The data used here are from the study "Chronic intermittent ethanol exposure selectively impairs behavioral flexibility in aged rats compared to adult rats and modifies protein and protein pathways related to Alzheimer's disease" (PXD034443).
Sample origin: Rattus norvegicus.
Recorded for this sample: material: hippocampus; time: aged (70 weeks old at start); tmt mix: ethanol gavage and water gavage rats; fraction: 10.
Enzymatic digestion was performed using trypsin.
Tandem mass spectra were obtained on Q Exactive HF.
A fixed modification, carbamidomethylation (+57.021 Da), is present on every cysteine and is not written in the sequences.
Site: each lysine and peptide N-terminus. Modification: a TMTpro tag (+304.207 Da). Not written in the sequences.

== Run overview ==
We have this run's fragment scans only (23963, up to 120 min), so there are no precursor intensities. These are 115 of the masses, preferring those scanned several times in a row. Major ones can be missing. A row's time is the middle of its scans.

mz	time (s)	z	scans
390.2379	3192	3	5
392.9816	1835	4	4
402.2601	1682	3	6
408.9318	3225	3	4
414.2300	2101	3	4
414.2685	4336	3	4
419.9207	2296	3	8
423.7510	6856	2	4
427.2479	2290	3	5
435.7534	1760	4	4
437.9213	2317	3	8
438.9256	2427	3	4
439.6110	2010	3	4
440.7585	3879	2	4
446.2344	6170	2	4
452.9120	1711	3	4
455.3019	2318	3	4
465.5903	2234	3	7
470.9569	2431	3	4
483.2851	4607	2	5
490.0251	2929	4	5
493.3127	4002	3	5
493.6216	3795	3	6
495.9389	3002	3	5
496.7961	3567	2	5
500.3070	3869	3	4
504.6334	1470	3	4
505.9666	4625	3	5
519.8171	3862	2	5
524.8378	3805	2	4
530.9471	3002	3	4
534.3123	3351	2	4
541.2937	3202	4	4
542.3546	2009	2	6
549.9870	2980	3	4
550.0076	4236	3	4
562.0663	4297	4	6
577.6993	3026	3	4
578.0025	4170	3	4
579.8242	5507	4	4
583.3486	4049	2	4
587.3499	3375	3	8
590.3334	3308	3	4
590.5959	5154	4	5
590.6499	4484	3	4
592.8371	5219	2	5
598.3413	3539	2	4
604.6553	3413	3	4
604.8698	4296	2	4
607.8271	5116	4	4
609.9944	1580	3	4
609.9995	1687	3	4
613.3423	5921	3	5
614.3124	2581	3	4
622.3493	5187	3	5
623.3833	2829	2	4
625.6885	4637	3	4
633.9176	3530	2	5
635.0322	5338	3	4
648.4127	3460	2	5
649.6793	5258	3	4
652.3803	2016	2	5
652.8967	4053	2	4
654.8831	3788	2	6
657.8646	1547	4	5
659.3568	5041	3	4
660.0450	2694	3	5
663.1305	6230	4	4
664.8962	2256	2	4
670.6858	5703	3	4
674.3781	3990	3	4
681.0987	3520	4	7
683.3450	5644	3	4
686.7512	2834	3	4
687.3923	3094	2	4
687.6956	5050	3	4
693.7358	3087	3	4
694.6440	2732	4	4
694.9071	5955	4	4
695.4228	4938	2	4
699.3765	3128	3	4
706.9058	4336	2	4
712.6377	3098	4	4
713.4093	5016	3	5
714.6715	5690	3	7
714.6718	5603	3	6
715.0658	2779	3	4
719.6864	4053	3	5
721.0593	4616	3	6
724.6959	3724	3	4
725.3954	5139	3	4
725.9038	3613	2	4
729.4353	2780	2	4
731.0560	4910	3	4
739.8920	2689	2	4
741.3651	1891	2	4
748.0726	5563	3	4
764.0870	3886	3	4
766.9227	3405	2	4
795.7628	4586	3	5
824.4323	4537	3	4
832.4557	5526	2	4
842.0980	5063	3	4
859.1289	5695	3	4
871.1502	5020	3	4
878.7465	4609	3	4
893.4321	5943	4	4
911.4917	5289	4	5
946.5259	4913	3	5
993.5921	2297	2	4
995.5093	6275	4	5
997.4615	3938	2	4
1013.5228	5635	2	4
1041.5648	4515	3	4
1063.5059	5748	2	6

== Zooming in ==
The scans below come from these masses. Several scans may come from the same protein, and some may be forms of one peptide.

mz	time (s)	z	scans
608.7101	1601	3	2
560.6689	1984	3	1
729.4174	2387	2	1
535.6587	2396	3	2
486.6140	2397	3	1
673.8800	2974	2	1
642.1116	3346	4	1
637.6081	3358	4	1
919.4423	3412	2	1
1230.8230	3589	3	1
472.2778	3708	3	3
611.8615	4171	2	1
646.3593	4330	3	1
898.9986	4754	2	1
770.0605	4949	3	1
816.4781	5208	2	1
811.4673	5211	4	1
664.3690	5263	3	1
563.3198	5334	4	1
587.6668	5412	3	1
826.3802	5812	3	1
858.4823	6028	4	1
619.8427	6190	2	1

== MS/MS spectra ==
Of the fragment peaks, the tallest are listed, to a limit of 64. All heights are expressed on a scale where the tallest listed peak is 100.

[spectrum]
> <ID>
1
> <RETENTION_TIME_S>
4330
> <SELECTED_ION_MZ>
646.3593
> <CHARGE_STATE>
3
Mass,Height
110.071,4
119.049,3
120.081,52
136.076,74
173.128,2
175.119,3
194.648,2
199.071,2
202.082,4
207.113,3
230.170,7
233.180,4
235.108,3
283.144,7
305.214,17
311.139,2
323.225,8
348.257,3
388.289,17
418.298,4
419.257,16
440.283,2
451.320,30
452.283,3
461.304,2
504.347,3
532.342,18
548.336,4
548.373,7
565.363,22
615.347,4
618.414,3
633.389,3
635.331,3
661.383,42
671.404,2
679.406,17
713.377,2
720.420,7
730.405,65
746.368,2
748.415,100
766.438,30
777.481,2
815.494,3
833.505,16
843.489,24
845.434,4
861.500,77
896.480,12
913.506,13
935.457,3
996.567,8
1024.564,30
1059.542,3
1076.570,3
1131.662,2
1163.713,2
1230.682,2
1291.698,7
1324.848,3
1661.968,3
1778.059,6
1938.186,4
Peak assignments: {"451.320": "y1+ +K", "565.363": "y2+ +N", "679.406": "y3+ +N", "766.438": "y4+ +S", "913.506": "y5+ +F", "1076.570": "y6+ +Y", "419.257": "b1+ +N", "532.342": "b2+ +L", "661.383": "b3+ +E", "748.415": "b4+ +S", "861.500": "b5+ +L", "1024.564": "b6+ +Y", "548.336": "y2-NH3+", "896.480": "y5-NH3+", "1059.542": "y6-NH3+", "730.405": "b4-H2O+", "843.489": "b5-H2O+", "504.347": "a2+", "633.389": "a3+", "720.420": "a4+", "833.505": "a5+", "996.567": "a6+", "202.082": "int(SN)", "207.113": "int(FS-CO)", "235.108": "int(FS)", "283.144": "int(YF-CO)", "311.139": "int(YF)", "120.081": "F immonium", "136.076": "Y immonium", "305.214": "intact tag"}
Suggested sequence: NLESLYFSNNK [99%]

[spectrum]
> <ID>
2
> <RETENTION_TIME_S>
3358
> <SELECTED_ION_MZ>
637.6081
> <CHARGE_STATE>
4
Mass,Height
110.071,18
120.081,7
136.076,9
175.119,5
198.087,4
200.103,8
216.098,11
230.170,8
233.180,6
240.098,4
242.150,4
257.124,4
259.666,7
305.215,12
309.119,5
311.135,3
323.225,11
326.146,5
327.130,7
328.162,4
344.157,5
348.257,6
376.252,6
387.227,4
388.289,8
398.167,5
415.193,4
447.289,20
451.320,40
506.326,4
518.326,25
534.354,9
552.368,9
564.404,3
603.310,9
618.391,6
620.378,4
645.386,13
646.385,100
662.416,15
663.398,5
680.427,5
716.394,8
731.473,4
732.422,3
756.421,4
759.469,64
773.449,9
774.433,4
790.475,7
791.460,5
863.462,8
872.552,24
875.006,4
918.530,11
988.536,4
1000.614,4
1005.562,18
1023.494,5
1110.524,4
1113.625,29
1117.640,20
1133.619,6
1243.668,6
Peak assignments: none
Suggested sequence: none found

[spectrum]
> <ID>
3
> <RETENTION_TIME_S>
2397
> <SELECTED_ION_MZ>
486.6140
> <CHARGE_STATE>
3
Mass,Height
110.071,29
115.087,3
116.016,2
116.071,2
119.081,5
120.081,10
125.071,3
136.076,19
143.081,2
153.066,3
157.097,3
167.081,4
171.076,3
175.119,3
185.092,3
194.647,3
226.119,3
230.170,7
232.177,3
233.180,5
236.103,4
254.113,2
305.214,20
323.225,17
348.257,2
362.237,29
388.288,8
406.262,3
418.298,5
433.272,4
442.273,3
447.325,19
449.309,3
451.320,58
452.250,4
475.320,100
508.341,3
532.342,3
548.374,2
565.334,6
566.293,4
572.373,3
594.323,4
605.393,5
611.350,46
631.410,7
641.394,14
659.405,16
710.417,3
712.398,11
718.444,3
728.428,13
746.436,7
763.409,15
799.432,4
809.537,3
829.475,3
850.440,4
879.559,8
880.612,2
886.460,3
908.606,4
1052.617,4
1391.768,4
Peak assignments: {"451.320": "y1+ +K", "611.350": "y2+ +C", "712.398": "y3+ +T", "799.432": "y4+ +S", "886.460": "y5+ +S", "362.237": "b1+ +G", "475.320": "b2+ +L", "572.373": "b3+ +P", "659.405": "b4+ +S", "746.436": "b5+ +S", "594.323": "y2-NH3+", "641.394": "b4-H2O+", "728.428": "b5-H2O+", "829.475": "b6-H2O+", "447.325": "a2+", "631.410": "a4+", "718.444": "a5+", "157.097": "int(PS-CO)", "167.081": "int(PS-H2O)", "185.092": "int(PS)", "305.214": "intact tag"}
Suggested sequence: GLPSSTCK [99%]

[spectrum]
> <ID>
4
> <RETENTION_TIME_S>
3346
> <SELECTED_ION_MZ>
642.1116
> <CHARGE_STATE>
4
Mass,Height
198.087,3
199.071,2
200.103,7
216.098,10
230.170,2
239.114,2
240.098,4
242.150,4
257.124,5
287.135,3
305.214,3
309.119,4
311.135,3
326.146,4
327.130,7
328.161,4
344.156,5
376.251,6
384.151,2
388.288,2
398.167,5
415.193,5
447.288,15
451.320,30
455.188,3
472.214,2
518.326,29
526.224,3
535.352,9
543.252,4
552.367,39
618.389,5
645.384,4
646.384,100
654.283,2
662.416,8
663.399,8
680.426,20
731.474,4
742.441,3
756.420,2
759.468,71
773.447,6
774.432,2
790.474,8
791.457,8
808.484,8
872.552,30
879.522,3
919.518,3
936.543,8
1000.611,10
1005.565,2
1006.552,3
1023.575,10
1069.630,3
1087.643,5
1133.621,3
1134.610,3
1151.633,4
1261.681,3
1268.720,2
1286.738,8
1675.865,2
Peak assignments: {"451.320": "y1+ +K", "552.367": "y2+ +T", "680.426": "y3+ +Q", "808.484": "y4+ +Q", "879.522": "y5+ +A", "936.543": "y6+ +G", "1023.575": "y7+ +S", "1151.633": "y8+ +Q", "376.251": "b1+ +A", "447.288": "b2+ +A", "518.326": "b3+ +A", "646.384": "b4+ +Q", "759.468": "b5+ +L", "872.552": "b6+ +L", "1000.611": "b7+ +Q", "1087.643": "b8+ +S", "1286.738": "b10+ +QA", "662.416": "y3-H2O+", "663.399": "y3-NH3+", "790.474": "y4-H2O+", "791.457": "y4-NH3+", "919.518": "y6-NH3+", "1005.565": "y7-H2O+", "1006.552": "y7-NH3+", "1133.621": "y8-H2O+", "1134.610": "y8-NH3+", "1261.681": "y9-H2O+", "1675.865": "y13-H2O+", "742.441": "b5-NH3+", "1069.630": "b8-H2O+", "1268.720": "b10-H2O+", "618.389": "a4+", "731.474": "a5+", "198.087": "int(QS-H2O)", "200.103": "int(AQ)", "216.098": "int(QS)", "242.150": "int(QL)", "257.124": "int(QQ)", "287.135": "int(SQA)", "326.146": "int(QSQ-H2O)", "328.161": "int(QAQ)", "344.156": "int(QSQ)", "415.193": "int(QSQA)", "305.214": "intact tag"}
Suggested sequence: AAAQLLQSQAQQSGAQQTK [99%]

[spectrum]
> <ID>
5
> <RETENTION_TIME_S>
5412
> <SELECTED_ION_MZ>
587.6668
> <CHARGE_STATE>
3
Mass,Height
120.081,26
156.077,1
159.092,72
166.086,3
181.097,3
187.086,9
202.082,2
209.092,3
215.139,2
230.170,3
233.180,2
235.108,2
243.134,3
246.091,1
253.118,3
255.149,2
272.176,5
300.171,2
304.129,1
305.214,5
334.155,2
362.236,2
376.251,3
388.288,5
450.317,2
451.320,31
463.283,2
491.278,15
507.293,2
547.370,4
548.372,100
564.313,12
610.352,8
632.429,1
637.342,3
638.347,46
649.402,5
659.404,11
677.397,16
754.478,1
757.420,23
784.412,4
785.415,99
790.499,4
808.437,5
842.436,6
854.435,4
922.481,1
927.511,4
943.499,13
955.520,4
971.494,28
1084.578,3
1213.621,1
Peak assignments: {"451.320": "y1+ +K", "548.372": "y2+ +P", "790.499": "y4+ +LE", "362.236": "b1+ +G", "491.278": "b2+ +E", "638.347": "b3+ +F", "785.415": "b4+ +F", "971.494": "b5+ +W", "1084.578": "b6+ +L", "1213.621": "b7+ +E", "659.404": "y3-H2O+", "463.283": "a2+", "610.352": "a3+", "757.420": "a4+", "943.499": "a5+", "215.139": "int(LE-CO)", "243.134": "int(LE)", "272.176": "int(WL-CO)", "300.171": "int(WL)", "334.155": "int(FW)", "120.081": "F immonium", "159.092": "W immonium", "305.214": "intact tag"}
Suggested sequence: GEFFWLEPK [99%]

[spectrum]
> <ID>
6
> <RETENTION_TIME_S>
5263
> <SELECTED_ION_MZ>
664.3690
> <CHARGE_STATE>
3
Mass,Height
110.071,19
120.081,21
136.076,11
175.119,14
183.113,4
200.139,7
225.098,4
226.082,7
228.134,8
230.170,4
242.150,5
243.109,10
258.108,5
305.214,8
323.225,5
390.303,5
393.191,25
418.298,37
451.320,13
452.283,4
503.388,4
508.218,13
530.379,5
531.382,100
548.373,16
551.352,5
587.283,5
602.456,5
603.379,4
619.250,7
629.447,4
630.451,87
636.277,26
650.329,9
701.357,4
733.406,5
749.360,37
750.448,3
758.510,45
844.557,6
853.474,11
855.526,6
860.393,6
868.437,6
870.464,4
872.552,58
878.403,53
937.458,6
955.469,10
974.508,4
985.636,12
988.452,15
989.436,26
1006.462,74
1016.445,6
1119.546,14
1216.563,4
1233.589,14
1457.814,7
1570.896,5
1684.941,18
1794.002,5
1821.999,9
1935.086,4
Peak assignments: {"175.119": "y1+ +R", "393.191": "y3+ +SM", "508.218": "y4+ +D", "636.277": "y5+ +Q", "749.360": "y6+ +I", "878.403": "y7+ +E", "1006.462": "y8+ +Q", "1119.546": "y9+ +I", "1233.589": "y10+ +N", "418.298": "b1+ +L", "531.382": "b2+ +L", "630.451": "b3+ +V", "758.510": "b4+ +Q", "872.552": "b5+ +N", "985.636": "b6+ +I", "619.250": "y5-NH3+", "860.393": "y7-H2O+", "988.452": "y8-H2O+", "989.436": "y8-NH3+", "1216.563": "y10-NH3+", "855.526": "b5-NH3+", "390.303": "a1+", "503.388": "a2+", "602.456": "a3+", "844.557": "a5+", "200.139": "int(VQ-CO)", "228.134": "int(VQ)", "242.150": "int(IQ)", "243.109": "int(QN)", "258.108": "int(QE)", "305.214": "intact tag"}
Suggested sequence: LLVQNIQEIQDSMR [99%]

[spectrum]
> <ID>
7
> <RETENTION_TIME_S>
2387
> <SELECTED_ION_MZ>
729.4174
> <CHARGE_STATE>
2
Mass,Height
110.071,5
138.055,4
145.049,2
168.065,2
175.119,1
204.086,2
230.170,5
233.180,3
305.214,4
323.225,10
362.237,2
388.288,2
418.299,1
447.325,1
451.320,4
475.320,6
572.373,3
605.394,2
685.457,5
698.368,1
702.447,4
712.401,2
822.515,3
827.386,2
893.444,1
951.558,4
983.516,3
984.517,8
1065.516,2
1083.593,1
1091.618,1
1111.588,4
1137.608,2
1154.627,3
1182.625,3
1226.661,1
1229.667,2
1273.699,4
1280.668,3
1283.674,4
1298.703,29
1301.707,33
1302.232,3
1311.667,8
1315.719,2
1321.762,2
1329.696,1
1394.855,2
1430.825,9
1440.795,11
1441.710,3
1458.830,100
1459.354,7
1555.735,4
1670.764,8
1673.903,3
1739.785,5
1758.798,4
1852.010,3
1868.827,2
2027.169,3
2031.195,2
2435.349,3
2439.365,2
The same neutral mass as scan 3, in a different charge state and at about the same time. The peaks in common include that scan's b1+, b2+, b3+, y1+ and y3+.
Peak assignments: {"451.320": "y1+ +K", "712.401": "y3+ +TC", "983.516": "y6+ +PSS", "362.237": "b1+ +G", "475.320": "b2+ +L", "572.373": "b3+ +P", "447.325": "a2+", "305.214": "intact tag"}
Suggested sequence: GLPSSTCK [90%]

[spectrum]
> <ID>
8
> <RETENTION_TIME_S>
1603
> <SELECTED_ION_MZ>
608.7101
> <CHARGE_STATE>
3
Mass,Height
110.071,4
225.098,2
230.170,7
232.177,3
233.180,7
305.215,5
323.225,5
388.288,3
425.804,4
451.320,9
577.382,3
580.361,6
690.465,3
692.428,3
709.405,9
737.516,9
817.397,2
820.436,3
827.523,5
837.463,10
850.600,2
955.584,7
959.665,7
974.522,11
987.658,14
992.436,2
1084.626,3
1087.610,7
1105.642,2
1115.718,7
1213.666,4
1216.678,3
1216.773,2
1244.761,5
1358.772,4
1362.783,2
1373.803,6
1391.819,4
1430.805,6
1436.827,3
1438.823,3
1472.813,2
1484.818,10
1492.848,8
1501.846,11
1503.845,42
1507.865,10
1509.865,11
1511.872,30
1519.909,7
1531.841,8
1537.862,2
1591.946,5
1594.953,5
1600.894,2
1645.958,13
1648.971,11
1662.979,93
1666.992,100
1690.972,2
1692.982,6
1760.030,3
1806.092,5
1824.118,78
Peak assignments: {"451.320": "y1+ +K", "580.361": "y2+ +E", "709.405": "y3+ +E", "837.463": "y4+ +Q", "974.522": "y5+ +H", "1087.610": "y6+ +L", "737.516": "b1+ +K", "850.600": "b2+ +L", "425.804": "b2++", "987.658": "b3+ +H", "1115.718": "b4+ +Q", "1244.761": "b5+ +E", "1373.803": "b6+ +E", "820.436": "y4-NH3+", "959.665": "a3+", "1216.773": "a5+", "1824.118": "parent+", "110.071": "H immonium", "305.215": "intact tag"}
Suggested sequence: KLHQEEK [99%]

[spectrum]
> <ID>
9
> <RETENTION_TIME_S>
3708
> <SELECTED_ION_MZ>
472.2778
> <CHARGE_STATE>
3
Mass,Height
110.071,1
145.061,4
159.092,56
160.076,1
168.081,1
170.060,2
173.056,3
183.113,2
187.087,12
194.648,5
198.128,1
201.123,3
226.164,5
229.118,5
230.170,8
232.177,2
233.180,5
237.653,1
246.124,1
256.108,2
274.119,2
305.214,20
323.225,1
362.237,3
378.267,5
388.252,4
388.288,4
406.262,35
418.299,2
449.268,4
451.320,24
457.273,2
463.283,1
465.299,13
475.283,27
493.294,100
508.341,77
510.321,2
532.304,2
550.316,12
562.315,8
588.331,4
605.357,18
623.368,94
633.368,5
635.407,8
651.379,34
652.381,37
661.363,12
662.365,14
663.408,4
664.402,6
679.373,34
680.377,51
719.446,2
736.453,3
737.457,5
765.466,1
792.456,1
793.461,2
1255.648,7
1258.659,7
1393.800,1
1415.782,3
Peak assignments: {"451.320": "y1+ +K", "226.164": "y1++", "508.341": "y2+ +G", "623.368": "y3+ +D", "736.453": "y4+ +L", "406.262": "b1+ +T", "493.294": "b2+ +S", "679.373": "b3+ +W", "792.456": "b4+ +L", "605.357": "y3-H2O+", "475.283": "b2-H2O+", "661.363": "b3-H2O+", "378.267": "a1+", "465.299": "a2+", "651.379": "a3+", "145.061": "int(DG-CO)", "173.056": "int(DG)", "201.123": "int(LD-CO)", "229.118": "int(LD)", "246.124": "int(SW-CO)", "256.108": "int(SW-H2O)", "274.119": "int(SW)", "159.092": "W immonium", "305.214": "intact tag"}
Suggested sequence: TSWLDGK [99%]

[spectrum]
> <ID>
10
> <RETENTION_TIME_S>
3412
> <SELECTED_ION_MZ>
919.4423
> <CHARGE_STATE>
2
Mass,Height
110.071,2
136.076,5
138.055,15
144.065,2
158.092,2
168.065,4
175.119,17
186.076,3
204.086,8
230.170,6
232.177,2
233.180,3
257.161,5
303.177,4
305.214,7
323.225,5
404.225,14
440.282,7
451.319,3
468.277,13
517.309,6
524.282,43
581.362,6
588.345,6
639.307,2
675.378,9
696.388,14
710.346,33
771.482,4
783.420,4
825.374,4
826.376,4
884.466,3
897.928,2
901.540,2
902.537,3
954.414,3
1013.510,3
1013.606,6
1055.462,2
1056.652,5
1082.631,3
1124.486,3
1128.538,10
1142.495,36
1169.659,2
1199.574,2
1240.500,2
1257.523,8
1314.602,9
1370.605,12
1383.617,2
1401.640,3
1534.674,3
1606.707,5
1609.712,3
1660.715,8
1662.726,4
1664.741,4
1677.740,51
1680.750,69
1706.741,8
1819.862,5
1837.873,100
Peak assignments: {"175.119": "y1+ +R", "524.282": "y4+ +SYV", "639.307": "y5+ +D", "710.346": "y6+ +A", "825.374": "y7+ +D", "954.414": "y8+ +E", "1055.462": "y9+ +T", "1142.495": "y10+ +S", "1257.523": "y11+ +D", "1370.605": "y12+ +L", "468.277": "b1+ +Y", "581.362": "b2+ +L", "696.388": "b3+ +D", "783.420": "b4+ +S", "884.466": "b5+ +T", "1013.510": "b6+ +E", "1128.538": "b7+ +D", "1199.574": "b8+ +A", "1314.602": "b9+ +D", "1401.640": "b10+ +S", "158.092": "y1-NH3+", "257.161": "y2-NH3+", "1124.486": "y10-H2O+", "1240.500": "y11-NH3+", "1383.617": "b10-H2O+", "440.282": "a1+", "1837.873": "parent+", "136.076": "Y immonium", "305.214": "intact tag", "826.376": "y7+ M+1"}
Suggested sequence: YLDSTEDADSYVR [99%]

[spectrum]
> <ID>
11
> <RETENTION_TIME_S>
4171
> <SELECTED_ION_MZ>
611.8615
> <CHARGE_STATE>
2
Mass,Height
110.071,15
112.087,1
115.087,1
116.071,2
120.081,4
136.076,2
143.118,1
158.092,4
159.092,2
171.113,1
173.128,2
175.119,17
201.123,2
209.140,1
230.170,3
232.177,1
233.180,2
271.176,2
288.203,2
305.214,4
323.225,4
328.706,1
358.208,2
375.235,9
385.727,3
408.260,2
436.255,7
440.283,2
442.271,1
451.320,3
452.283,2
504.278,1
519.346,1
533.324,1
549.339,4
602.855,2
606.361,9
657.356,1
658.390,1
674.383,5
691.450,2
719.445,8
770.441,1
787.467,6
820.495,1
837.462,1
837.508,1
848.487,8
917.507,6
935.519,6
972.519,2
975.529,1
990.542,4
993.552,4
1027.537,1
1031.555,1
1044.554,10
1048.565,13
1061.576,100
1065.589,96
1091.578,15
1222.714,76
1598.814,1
Peak assignments: {"175.119": "y1+ +R", "288.203": "y2+ +L", "375.235": "y3+ +S", "504.278": "y4+ +E", "674.383": "y6+ +GL", "787.467": "y7+ +I", "436.255": "b1+ +M", "549.339": "b2+ +I", "606.361": "b3+ +G", "719.445": "b4+ +L", "848.487": "b5+ +E", "935.519": "b6+ +S", "158.092": "y1-NH3+", "271.176": "y2-NH3+", "358.208": "y3-NH3+", "657.356": "y6-NH3+", "770.441": "y7-NH3+", "385.727": "y7-NH3++", "917.507": "b6-H2O+", "408.260": "a1+", "691.450": "a4+", "820.495": "a5+", "602.855": "parent-H2O++", "1222.714": "parent+", "112.087": "R-NH3 immonium", "305.214": "intact tag"}
Suggested sequence: MIGLESLR [99%]

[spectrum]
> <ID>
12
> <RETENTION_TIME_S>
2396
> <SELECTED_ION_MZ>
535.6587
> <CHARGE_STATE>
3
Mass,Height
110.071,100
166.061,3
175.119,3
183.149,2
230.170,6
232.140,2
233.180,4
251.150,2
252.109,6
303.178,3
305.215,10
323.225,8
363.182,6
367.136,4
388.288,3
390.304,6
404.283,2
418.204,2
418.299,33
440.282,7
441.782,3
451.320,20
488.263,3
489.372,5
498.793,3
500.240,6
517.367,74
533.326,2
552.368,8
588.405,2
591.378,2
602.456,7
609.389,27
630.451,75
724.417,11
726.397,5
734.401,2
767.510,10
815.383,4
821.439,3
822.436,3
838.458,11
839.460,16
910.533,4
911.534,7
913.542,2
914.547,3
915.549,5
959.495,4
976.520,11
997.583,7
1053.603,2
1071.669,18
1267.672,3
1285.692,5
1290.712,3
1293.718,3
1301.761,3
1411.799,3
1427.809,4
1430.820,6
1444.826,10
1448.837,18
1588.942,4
Peak assignments: {"451.320": "y1+ +K", "552.368": "y2+ +T", "609.389": "y3+ +G", "724.417": "y4+ +D", "838.458": "y5+ +N", "488.263": "y6++ +H", "418.299": "b1+ +L", "517.367": "b2+ +V", "630.451": "b3+ +I", "767.510": "b4+ +H", "498.793": "b6++ +ND", "1053.603": "b7+ +G", "591.378": "y3-H2O+", "821.439": "y5-NH3+", "390.304": "a1+", "489.372": "a2+", "602.456": "a3+", "251.150": "int(IH)", "252.109": "int(HN)", "367.136": "int(HND)", "110.071": "H immonium", "305.215": "intact tag"}
Suggested sequence: LVIHNDGTK [99%]

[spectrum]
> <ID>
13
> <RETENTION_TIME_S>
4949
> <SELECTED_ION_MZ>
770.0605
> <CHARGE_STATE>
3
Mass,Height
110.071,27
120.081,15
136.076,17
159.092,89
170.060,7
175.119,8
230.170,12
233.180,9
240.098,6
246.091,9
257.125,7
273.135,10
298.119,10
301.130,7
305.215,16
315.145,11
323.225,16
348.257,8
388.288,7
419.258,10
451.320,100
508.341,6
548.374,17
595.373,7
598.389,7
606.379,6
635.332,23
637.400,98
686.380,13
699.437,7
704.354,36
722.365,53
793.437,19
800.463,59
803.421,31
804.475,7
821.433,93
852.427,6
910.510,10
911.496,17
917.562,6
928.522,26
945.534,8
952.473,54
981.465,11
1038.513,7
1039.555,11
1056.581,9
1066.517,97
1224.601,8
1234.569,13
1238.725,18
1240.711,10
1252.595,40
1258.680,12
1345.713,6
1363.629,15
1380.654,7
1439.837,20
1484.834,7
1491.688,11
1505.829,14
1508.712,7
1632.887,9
Peak assignments: {"451.320": "y1+ +K", "637.400": "y2+ +W", "800.463": "y3+ +Y", "928.522": "y4+ +Q", "1056.581": "y5+ +Q", "419.258": "b1+ +N", "635.332": "b3+ +SE", "722.365": "b4+ +S", "821.433": "b5+ +V", "952.473": "b6+ +M", "1066.517": "b7+ +N", "1252.595": "b8+ +W", "1380.654": "b9+ +Q", "1508.712": "b10+ +Q", "910.510": "y4-H2O+", "911.496": "y4-NH3+", "1039.555": "y5-NH3+", "704.354": "b4-H2O+", "803.421": "b5-H2O+", "1363.629": "b9-NH3+", "1491.688": "b10-NH3+", "793.437": "a5+", "1224.601": "a8+", "246.091": "int(MN)", "257.125": "int(QQ)", "273.135": "int(NW-CO)", "301.130": "int(NW)", "315.145": "int(WQ)", "136.076": "Y immonium", "159.092": "W immonium", "305.215": "intact tag"}
Suggested sequence: NSESVMNWQQYWK [99%]

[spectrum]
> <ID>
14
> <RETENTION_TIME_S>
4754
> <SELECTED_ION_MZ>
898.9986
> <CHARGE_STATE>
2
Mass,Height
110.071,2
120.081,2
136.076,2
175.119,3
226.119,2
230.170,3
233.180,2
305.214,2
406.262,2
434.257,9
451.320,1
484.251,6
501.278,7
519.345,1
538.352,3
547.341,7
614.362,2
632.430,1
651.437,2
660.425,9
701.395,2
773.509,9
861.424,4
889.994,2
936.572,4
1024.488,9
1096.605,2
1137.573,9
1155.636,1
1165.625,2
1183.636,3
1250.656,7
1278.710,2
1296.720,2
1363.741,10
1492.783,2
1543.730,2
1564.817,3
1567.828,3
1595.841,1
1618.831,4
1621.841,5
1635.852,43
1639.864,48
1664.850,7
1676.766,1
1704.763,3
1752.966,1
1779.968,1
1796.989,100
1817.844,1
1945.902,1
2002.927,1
Peak assignments: {"175.119": "y1+ +R", "501.278": "y4+ +PQT", "614.362": "y5+ +L", "701.395": "y6+ +S", "861.424": "y7+ +C", "1024.488": "y8+ +Y", "1137.573": "y9+ +L", "1250.656": "y10+ +L", "1363.741": "y11+ +L", "434.257": "b1+ +E", "547.341": "b2+ +L", "660.425": "b3+ +L", "773.509": "b4+ +L", "936.572": "b5+ +Y", "1096.605": "b6+ +C", "1183.636": "b7+ +S", "1296.720": "b8+ +L", "484.251": "y4-NH3+", "1165.625": "b7-H2O+", "1278.710": "b8-H2O+", "406.262": "a1+", "519.345": "a2+", "632.430": "a3+", "1155.636": "a7+", "889.994": "parent-H2O++", "1796.989": "parent+", "136.076": "Y immonium", "305.214": "intact tag"}
Suggested sequence: ELLLYCSLPQTR [99%]

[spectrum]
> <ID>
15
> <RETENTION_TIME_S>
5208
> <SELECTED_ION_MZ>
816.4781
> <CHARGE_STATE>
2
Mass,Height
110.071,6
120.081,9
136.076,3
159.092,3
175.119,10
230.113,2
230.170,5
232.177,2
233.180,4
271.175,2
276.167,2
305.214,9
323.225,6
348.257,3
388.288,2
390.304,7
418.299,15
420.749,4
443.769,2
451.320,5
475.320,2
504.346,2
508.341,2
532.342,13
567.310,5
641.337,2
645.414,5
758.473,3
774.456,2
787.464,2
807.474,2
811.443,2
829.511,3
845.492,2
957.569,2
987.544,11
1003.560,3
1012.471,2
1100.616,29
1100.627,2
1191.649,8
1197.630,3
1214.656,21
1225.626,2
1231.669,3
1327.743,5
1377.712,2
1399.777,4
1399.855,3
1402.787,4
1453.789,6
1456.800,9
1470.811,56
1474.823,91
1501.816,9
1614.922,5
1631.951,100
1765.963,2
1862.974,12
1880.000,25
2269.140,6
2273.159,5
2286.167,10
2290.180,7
Peak assignments: {"175.119": "y1+ +R", "645.414": "y5+", "774.456": "y6+ +E", "845.492": "y7+ +A", "1003.560": "y9+ +AS", "1100.616": "y10+ +P", "1214.656": "y11+ +N", "418.299": "b1+ +L", "532.342": "b2+ +N", "787.464": "b5+ +PAS", "987.544": "b7+ +AE", "1100.627": "b8+ +I", "1231.669": "b9+ +M", "271.175": "y2-NH3+", "1197.630": "y11-NH3+", "390.304": "a1+", "504.346": "a2+", "807.474": "parent-H2O++", "1631.951": "parent+", "230.113": "int(ASA)", "305.214": "intact tag"}
Suggested sequence: LNPASAEIMLLR [99%]

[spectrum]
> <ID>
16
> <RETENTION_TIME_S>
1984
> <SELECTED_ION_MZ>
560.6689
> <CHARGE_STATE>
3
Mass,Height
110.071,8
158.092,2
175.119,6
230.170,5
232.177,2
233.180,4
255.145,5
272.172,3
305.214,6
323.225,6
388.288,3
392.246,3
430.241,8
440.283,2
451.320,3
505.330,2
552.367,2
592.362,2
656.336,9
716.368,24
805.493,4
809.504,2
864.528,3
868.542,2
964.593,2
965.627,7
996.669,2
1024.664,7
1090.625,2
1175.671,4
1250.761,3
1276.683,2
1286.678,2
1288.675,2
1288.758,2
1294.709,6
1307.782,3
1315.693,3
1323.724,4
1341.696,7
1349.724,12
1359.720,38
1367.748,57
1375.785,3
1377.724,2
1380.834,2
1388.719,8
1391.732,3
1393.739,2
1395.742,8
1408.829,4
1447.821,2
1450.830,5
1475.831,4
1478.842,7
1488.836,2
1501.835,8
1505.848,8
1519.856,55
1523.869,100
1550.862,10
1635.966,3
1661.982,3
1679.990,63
Peak assignments: {"175.119": "y1+ +R", "272.172": "y2+ +P", "430.241": "y4+ +GT", "656.336": "y6+ +PE", "1175.671": "y8+ +SK", "1288.758": "y9+ +I", "392.246": "b1+ +S", "505.330": "b2+ +I", "592.362": "b3+ +S", "1024.664": "b4+ +K", "1250.761": "b6+ +PE", "1307.782": "b7+ +G", "1408.829": "b8+ +T", "158.092": "y1-NH3+", "255.145": "y2-NH3+", "996.669": "a4+", "1380.834": "a8+", "1679.990": "parent+", "305.214": "intact tag"}
Suggested sequence: SISKPEGTPR [90%]

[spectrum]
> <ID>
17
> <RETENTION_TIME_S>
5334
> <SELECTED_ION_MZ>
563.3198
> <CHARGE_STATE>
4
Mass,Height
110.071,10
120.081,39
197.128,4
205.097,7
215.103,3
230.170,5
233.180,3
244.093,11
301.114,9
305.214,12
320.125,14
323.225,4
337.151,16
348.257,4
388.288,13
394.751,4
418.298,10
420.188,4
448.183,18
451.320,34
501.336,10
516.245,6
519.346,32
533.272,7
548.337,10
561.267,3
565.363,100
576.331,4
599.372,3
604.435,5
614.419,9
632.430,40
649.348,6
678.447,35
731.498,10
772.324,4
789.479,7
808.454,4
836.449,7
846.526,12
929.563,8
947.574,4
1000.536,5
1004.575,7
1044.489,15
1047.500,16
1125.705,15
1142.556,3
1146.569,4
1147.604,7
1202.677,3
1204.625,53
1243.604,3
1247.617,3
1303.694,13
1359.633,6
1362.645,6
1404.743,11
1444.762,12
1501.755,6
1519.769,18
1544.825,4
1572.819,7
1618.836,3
Peak assignments: {"451.320": "y1+ +K", "565.363": "y2+ +N", "678.447": "y3+ +I", "1000.536": "y6+ +GD(na)Q", "1147.604": "y7+ +F", "1204.625": "y8+ +G", "1303.694": "y9+ +V", "1404.743": "y10+ +T", "1519.769": "y11+ +D", "1618.836": "y12+ +V", "418.298": "b1+ +L", "519.346": "b2+ +T", "632.430": "b3+ +I", "731.498": "b4+ +V", "846.526": "b5+ +D", "947.574": "b6+ +T", "1444.762": "b11+", "1572.819": "b12+ +Q", "548.337": "y2-NH3+", "789.479": "y4-NH3+", "1501.755": "y11-H2O+", "501.336": "b2-H2O+", "614.419": "b3-H2O+", "929.563": "b6-H2O+", "604.435": "a3+", "1544.825": "a12+", "205.097": "int(GF)", "215.103": "int(VD)", "120.081": "F immonium", "305.214": "intact tag"}
Suggested sequence: LTIVDTVGFGDQINK, carrying a sodium ion in place of a proton (+21.982 Da) at an undetermined site [90%]

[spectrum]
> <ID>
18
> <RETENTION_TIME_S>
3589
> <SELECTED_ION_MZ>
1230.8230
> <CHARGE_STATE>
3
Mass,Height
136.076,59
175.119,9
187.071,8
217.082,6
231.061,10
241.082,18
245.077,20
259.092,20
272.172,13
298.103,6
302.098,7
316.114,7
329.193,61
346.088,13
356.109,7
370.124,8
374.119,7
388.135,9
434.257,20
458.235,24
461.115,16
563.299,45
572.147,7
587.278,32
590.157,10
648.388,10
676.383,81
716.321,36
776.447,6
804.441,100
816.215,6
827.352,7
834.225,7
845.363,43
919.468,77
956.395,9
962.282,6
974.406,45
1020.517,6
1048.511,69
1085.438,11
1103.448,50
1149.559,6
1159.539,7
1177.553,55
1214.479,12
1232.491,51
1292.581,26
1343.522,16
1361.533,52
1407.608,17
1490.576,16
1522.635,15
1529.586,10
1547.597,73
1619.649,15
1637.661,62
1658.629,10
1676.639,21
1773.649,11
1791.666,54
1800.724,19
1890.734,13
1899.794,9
Peak assignments: {"175.119": "y1+ +R", "272.172": "y2+ +P", "329.193": "y3+ +G", "458.235": "y4+ +E", "587.278": "y5+ +E", "716.321": "y6+ +E", "845.363": "y7+ +E", "974.406": "y8+ +E", "1103.448": "y9+ +E", "1232.491": "y10+ +E", "1361.533": "y11+ +E", "1490.576": "y12+ +E", "1547.597": "y13+ +G", "1676.639": "y14+ +E", "1791.666": "y15+ +D", "1890.734": "y16+ +V", "434.257": "b1+ +E", "563.299": "b2+ +E", "676.383": "b3+ +I", "804.441": "b4+ +Q", "919.468": "b5+ +D", "1048.511": "b6+ +E", "1177.553": "b7+ +E", "1292.581": "b8+ +D", "1407.608": "b9+ +D", "1522.635": "b10+ +D", "1637.661": "b11+ +D", "1800.724": "b12+ +Y", "1899.794": "b13+ +V", "827.352": "y7-H2O+", "956.395": "y8-H2O+", "1085.438": "y9-H2O+", "1214.479": "y10-H2O+", "1343.522": "y11-H2O+", "1529.586": "y13-H2O+", "1658.629": "y14-H2O+", "1773.649": "y15-H2O+", "1159.539": "b7-H2O+", "1619.649": "b11-H2O+", "648.388": "a3+", "776.447": "a4+", "1020.517": "a6+", "1149.559": "a7+", "187.071": "int(EG)", "217.082": "int(DE-CO)", "231.061": "int(DD)", "241.082": "int(EE-H2O)", "245.077": "int(DE)", "259.092": "int(EE)", "298.103": "int(EGE-H2O)", "302.098": "int(DEG)", "316.114": "int(EGE)", "346.088": "int(DDD)", "356.109": "int(DEE-H2O)", "370.124": "int(EEE-H2O)", "374.119": "int(DEE)", "388.135": "int(EEE)", "461.115": "int(DDDD)", "136.076": "Y immonium"}
Suggested sequence: EEIQDEEDDDDYVDEGEEEEEEEEEGPR [99%]

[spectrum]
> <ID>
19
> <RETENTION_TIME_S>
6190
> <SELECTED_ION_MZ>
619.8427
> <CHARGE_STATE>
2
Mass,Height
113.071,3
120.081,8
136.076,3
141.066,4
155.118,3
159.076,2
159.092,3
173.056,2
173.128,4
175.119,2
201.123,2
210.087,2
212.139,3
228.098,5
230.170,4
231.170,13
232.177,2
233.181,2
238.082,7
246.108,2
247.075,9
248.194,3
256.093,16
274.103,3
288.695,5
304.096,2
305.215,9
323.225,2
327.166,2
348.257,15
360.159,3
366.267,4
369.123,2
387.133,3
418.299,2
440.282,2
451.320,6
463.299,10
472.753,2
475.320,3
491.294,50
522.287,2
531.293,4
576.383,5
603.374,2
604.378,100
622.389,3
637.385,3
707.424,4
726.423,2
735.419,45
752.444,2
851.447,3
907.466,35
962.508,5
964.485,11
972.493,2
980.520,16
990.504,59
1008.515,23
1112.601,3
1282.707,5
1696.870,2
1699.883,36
Peak assignments: {"231.170": "y2+ +VL", "491.294": "b1+ +W", "604.378": "b2+ +L", "735.419": "b3+ +M", "907.466": "b5+ +DG", "1008.515": "b6+ +T", "990.504": "b6-H2O+", "463.299": "a1+", "576.383": "a2+", "707.424": "a3+", "980.520": "a6+", "141.066": "int(GT-H2O)", "159.076": "int(GT)", "173.056": "int(DG)", "173.128": "int(TV-CO)", "201.123": "int(TV)", "247.075": "int(MD)", "256.093": "int(DGT-H2O)", "274.103": "int(DGT)", "304.096": "int(MDG)", "360.159": "int(LMD)", "159.092": "W immonium", "305.215": "intact tag"}
Suggested sequence: WLMDGTVL [90%]

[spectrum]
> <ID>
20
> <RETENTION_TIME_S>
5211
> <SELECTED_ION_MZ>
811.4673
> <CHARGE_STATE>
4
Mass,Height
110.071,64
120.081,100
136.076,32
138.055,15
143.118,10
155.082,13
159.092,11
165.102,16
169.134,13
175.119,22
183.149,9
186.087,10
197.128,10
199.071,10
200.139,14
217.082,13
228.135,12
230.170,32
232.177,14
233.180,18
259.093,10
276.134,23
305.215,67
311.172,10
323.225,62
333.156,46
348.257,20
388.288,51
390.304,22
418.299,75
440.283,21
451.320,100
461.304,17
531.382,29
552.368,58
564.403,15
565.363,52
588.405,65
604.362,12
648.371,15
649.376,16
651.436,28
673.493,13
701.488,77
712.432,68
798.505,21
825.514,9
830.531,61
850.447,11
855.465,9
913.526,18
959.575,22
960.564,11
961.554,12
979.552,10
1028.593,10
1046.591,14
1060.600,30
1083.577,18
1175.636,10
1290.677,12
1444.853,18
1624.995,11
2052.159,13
Peak assignments: {"451.320": "y1+ +K", "565.363": "y2+ +N", "712.432": "y3+ +F", "825.514": "y4+ +I", "1624.995": "y9+", "418.299": "b1+ +I", "531.382": "b2+ +I", "588.405": "b3+ +G", "701.488": "b4+ +I", "830.531": "b5+ +E", "959.575": "b6+ +E", "1290.677": "b9+ +SED", "1028.593": "b7-H2O+", "390.304": "a1+", "673.493": "a4+", "155.082": "int(GP)", "169.134": "int(PV-CO)", "197.128": "int(PV)", "199.071": "int(ES-H2O)", "200.139": "int(NI-CO)", "217.082": "int(ES)", "228.135": "int(NI)", "259.093": "int(EE)", "311.172": "int(PVN)", "120.081": "F immonium", "305.215": "intact tag"}
Suggested sequence: IIGIEESEDSQLKGPVNIFNK [50%] / ILGIEESEDSQLKGPVNIFNK [50%]

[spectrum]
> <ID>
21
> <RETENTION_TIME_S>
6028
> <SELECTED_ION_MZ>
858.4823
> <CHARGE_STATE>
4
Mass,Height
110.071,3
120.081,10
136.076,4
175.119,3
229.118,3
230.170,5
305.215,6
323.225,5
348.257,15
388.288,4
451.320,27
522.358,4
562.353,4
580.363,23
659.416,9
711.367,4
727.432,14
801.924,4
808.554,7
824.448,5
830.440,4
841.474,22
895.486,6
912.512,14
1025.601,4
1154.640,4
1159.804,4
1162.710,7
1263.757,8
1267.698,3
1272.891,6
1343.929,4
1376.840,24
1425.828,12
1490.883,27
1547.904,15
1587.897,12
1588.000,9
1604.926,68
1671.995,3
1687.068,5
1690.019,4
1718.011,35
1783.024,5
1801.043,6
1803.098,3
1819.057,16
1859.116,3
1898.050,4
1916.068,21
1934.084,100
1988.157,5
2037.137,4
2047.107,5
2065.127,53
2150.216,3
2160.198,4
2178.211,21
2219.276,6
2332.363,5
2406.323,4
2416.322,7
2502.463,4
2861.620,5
Peak assignments: {"451.320": "y1+ +K", "580.363": "y2+ +E", "727.432": "y3+ +F", "841.474": "y4+ +N", "912.512": "y5+ +A", "1025.601": "y6+ +L", "1154.640": "y7+ +E", "808.554": "b2+ +KA", "1162.710": "b5+ +PQE", "1263.757": "b6+ +T", "1376.840": "b7+ +L", "1490.883": "b8+ +N", "1547.904": "b9+ +G", "1604.926": "b10+ +G", "1718.011": "b11+ +I", "1819.057": "b12+ +T", "1934.084": "b13+ +D", "2065.127": "b14+ +M", "2178.211": "b15+ +L", "2406.323": "b17+ +VE", "562.353": "y2-H2O+", "824.448": "y4-NH3+", "895.486": "y5-NH3+", "1587.897": "b10-NH3+", "1801.043": "b12-H2O+", "1916.068": "b13-H2O+", "2047.107": "b14-H2O+", "2160.198": "b15-H2O+", "1690.019": "a11+", "2037.137": "a14+", "2150.216": "a15+", "229.118": "int(VE)", "120.081": "F immonium", "305.215": "intact tag"}
Suggested sequence: KAPQETLNGGITDMLVELANFEK [99%]

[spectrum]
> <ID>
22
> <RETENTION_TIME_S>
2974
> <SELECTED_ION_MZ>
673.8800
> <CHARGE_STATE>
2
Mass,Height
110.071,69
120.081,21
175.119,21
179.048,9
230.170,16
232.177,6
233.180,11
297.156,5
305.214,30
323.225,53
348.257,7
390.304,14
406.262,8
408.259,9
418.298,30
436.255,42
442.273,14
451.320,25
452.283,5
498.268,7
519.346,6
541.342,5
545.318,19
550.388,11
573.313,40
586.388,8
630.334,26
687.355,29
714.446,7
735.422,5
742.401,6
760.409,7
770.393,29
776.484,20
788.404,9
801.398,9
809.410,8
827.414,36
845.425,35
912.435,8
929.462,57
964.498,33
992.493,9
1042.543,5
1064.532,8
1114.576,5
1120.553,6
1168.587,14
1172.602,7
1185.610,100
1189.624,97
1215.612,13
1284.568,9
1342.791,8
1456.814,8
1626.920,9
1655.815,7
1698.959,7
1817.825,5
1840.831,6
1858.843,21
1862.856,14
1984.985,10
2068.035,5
Peak assignments: {"175.119": "y1+ +R", "929.462": "y8+", "418.298": "b1+ +L", "586.388": "b3+ +PA", "714.446": "b4+ +Q", "912.435": "y8-NH3+", "390.304": "a1+", "305.214": "intact tag"}
Suggested sequence: LPAQLGQCR [90%]

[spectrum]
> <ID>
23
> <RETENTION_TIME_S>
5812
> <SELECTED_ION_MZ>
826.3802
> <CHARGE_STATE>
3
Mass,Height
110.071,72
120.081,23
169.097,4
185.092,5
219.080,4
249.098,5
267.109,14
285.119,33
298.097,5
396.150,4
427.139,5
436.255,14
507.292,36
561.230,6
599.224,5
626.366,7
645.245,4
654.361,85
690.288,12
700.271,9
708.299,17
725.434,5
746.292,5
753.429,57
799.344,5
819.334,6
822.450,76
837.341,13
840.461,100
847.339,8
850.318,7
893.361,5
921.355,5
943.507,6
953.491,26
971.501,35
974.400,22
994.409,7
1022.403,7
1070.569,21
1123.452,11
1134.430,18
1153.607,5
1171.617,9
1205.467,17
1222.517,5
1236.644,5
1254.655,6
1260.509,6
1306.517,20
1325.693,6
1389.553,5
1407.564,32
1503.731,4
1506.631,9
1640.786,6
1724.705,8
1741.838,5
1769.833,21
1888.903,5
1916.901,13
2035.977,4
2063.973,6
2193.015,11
Peak assignments: {"285.119": "y2+ +HE", "561.230": "y4+ +FE", "708.299": "y5+ +F", "837.341": "y6+ +E", "974.400": "y7+ +H", "1134.430": "y8+ +C", "1205.467": "y9+ +A", "1306.517": "y10+ +T", "1407.564": "y11+ +T", "1506.631": "y12+ +V", "819.334": "y13++ +M", "1724.705": "y14+ +S", "436.255": "b1+ +M", "507.292": "b2+ +A", "654.361": "b3+ +F", "753.429": "b4+ +V", "840.461": "b5+ +S", "971.501": "b6+ +M", "1070.569": "b7+ +V", "1171.617": "b8+ +T", "1503.731": "b11+ +TAC", "1640.786": "b12+ +H", "1769.833": "b13+ +E", "1916.901": "b14+ +F", "2063.973": "b15+ +F", "2193.015": "b16+ +E", "267.109": "y2-H2O+", "396.150": "y3-H2O+", "690.288": "y5-H2O+", "1389.553": "y11-H2O+", "822.450": "b5-H2O+", "953.491": "b6-H2O+", "1153.607": "b8-H2O+", "1254.655": "b9-H2O+", "1325.693": "b10-H2O+", "626.366": "a3+", "725.434": "a4+", "943.507": "a6+", "1741.838": "a13+", "1888.903": "a14+", "2035.977": "a15+", "219.080": "int(SM)", "298.097": "int(CH)", "427.139": "int(CHE)", "110.071": "H immonium", "120.081": "F immonium"}
Suggested sequence: MAFVSMVTTACHEFFEHE [99%]

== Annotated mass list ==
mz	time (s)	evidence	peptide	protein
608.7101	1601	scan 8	KLHQEEK	a variant or close relative of Septin11
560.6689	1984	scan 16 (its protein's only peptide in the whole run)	SISKPEGTPR	Igg-2a (rests on one peptide)
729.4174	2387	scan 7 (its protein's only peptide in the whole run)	GLPSSTCK	Spock3 (rests on one peptide)
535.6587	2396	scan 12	LVIHNDGTK	Lrrc8d
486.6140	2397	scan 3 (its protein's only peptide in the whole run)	GLPSSTCK	Spock3 (rests on one peptide)
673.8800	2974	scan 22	LPAQLGQCR	Lrrc8d
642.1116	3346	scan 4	AAAQLLQSQAQQSGAQQTK	Septin11
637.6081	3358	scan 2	no label	-
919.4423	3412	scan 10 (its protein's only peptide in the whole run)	YLDSTEDADSYVR	Spred2 (rests on one peptide)
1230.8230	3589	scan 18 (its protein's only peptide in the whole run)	EEIQDEEDDDDYVDEGEEEEEEEEEGPR	Anp32e (rests on one peptide)
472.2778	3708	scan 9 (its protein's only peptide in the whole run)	TSWLDGK	Ppib (rests on one peptide)
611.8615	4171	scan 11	MIGLESLR	Lrrc8d
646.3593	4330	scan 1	NLESLYFSNNK	Lrrc8d
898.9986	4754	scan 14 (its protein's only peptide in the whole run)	ELLLYCSLPQTR	Snta1 (rests on one peptide)
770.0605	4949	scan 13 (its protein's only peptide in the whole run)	NSESVMNWQQYWK	Kcnmb4 (rests on one peptide)
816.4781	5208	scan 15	LNPASAEIMLLR	Hook1
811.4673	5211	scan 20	IIGIEESEDSQLKGPVNIFNK (I or L uncertain)	LINE-1 retrotransposable element ORF1 protein (Q6TXE2)
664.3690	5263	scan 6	LLVQNIQEIQDSMR	LINE-1 retrotransposable element ORF1 protein (Q6TXE2)
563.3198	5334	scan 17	LTIVDTVGFGDQINK with a sodium ion in place of a proton (+21.982 Da); the site is not settled	Septin11
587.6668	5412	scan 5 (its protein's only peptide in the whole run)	GEFFWLEPK	Slc7a8 (rests on one peptide)
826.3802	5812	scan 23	MAFVSMVTTACHEFFEHE	S100b
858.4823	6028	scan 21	KAPQETLNGGITDMLVELANFEK	Polb
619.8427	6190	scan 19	WLMDGTVL	Tagln3

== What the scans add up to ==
- Scans 1, 11, 12 and 22: 4 peptides of Volume-regulated anion channel subunit LRRC8D (Lrrc8d, Q5U308). These scans cover residues 578-585, 616-624, 707-717 and 813-821 of its 858 residues.
- Scans 4, 8 and 17: 3 peptides of Septin-11 (Septin11, B3GNI6) or of its close relatives.
- Scans 6 and 20: 2 peptides of LINE-1 retrotransposable element ORF1 protein (Q6TXE2). These scans cover residues 693-706 and 987-1007 of its 2321 residues.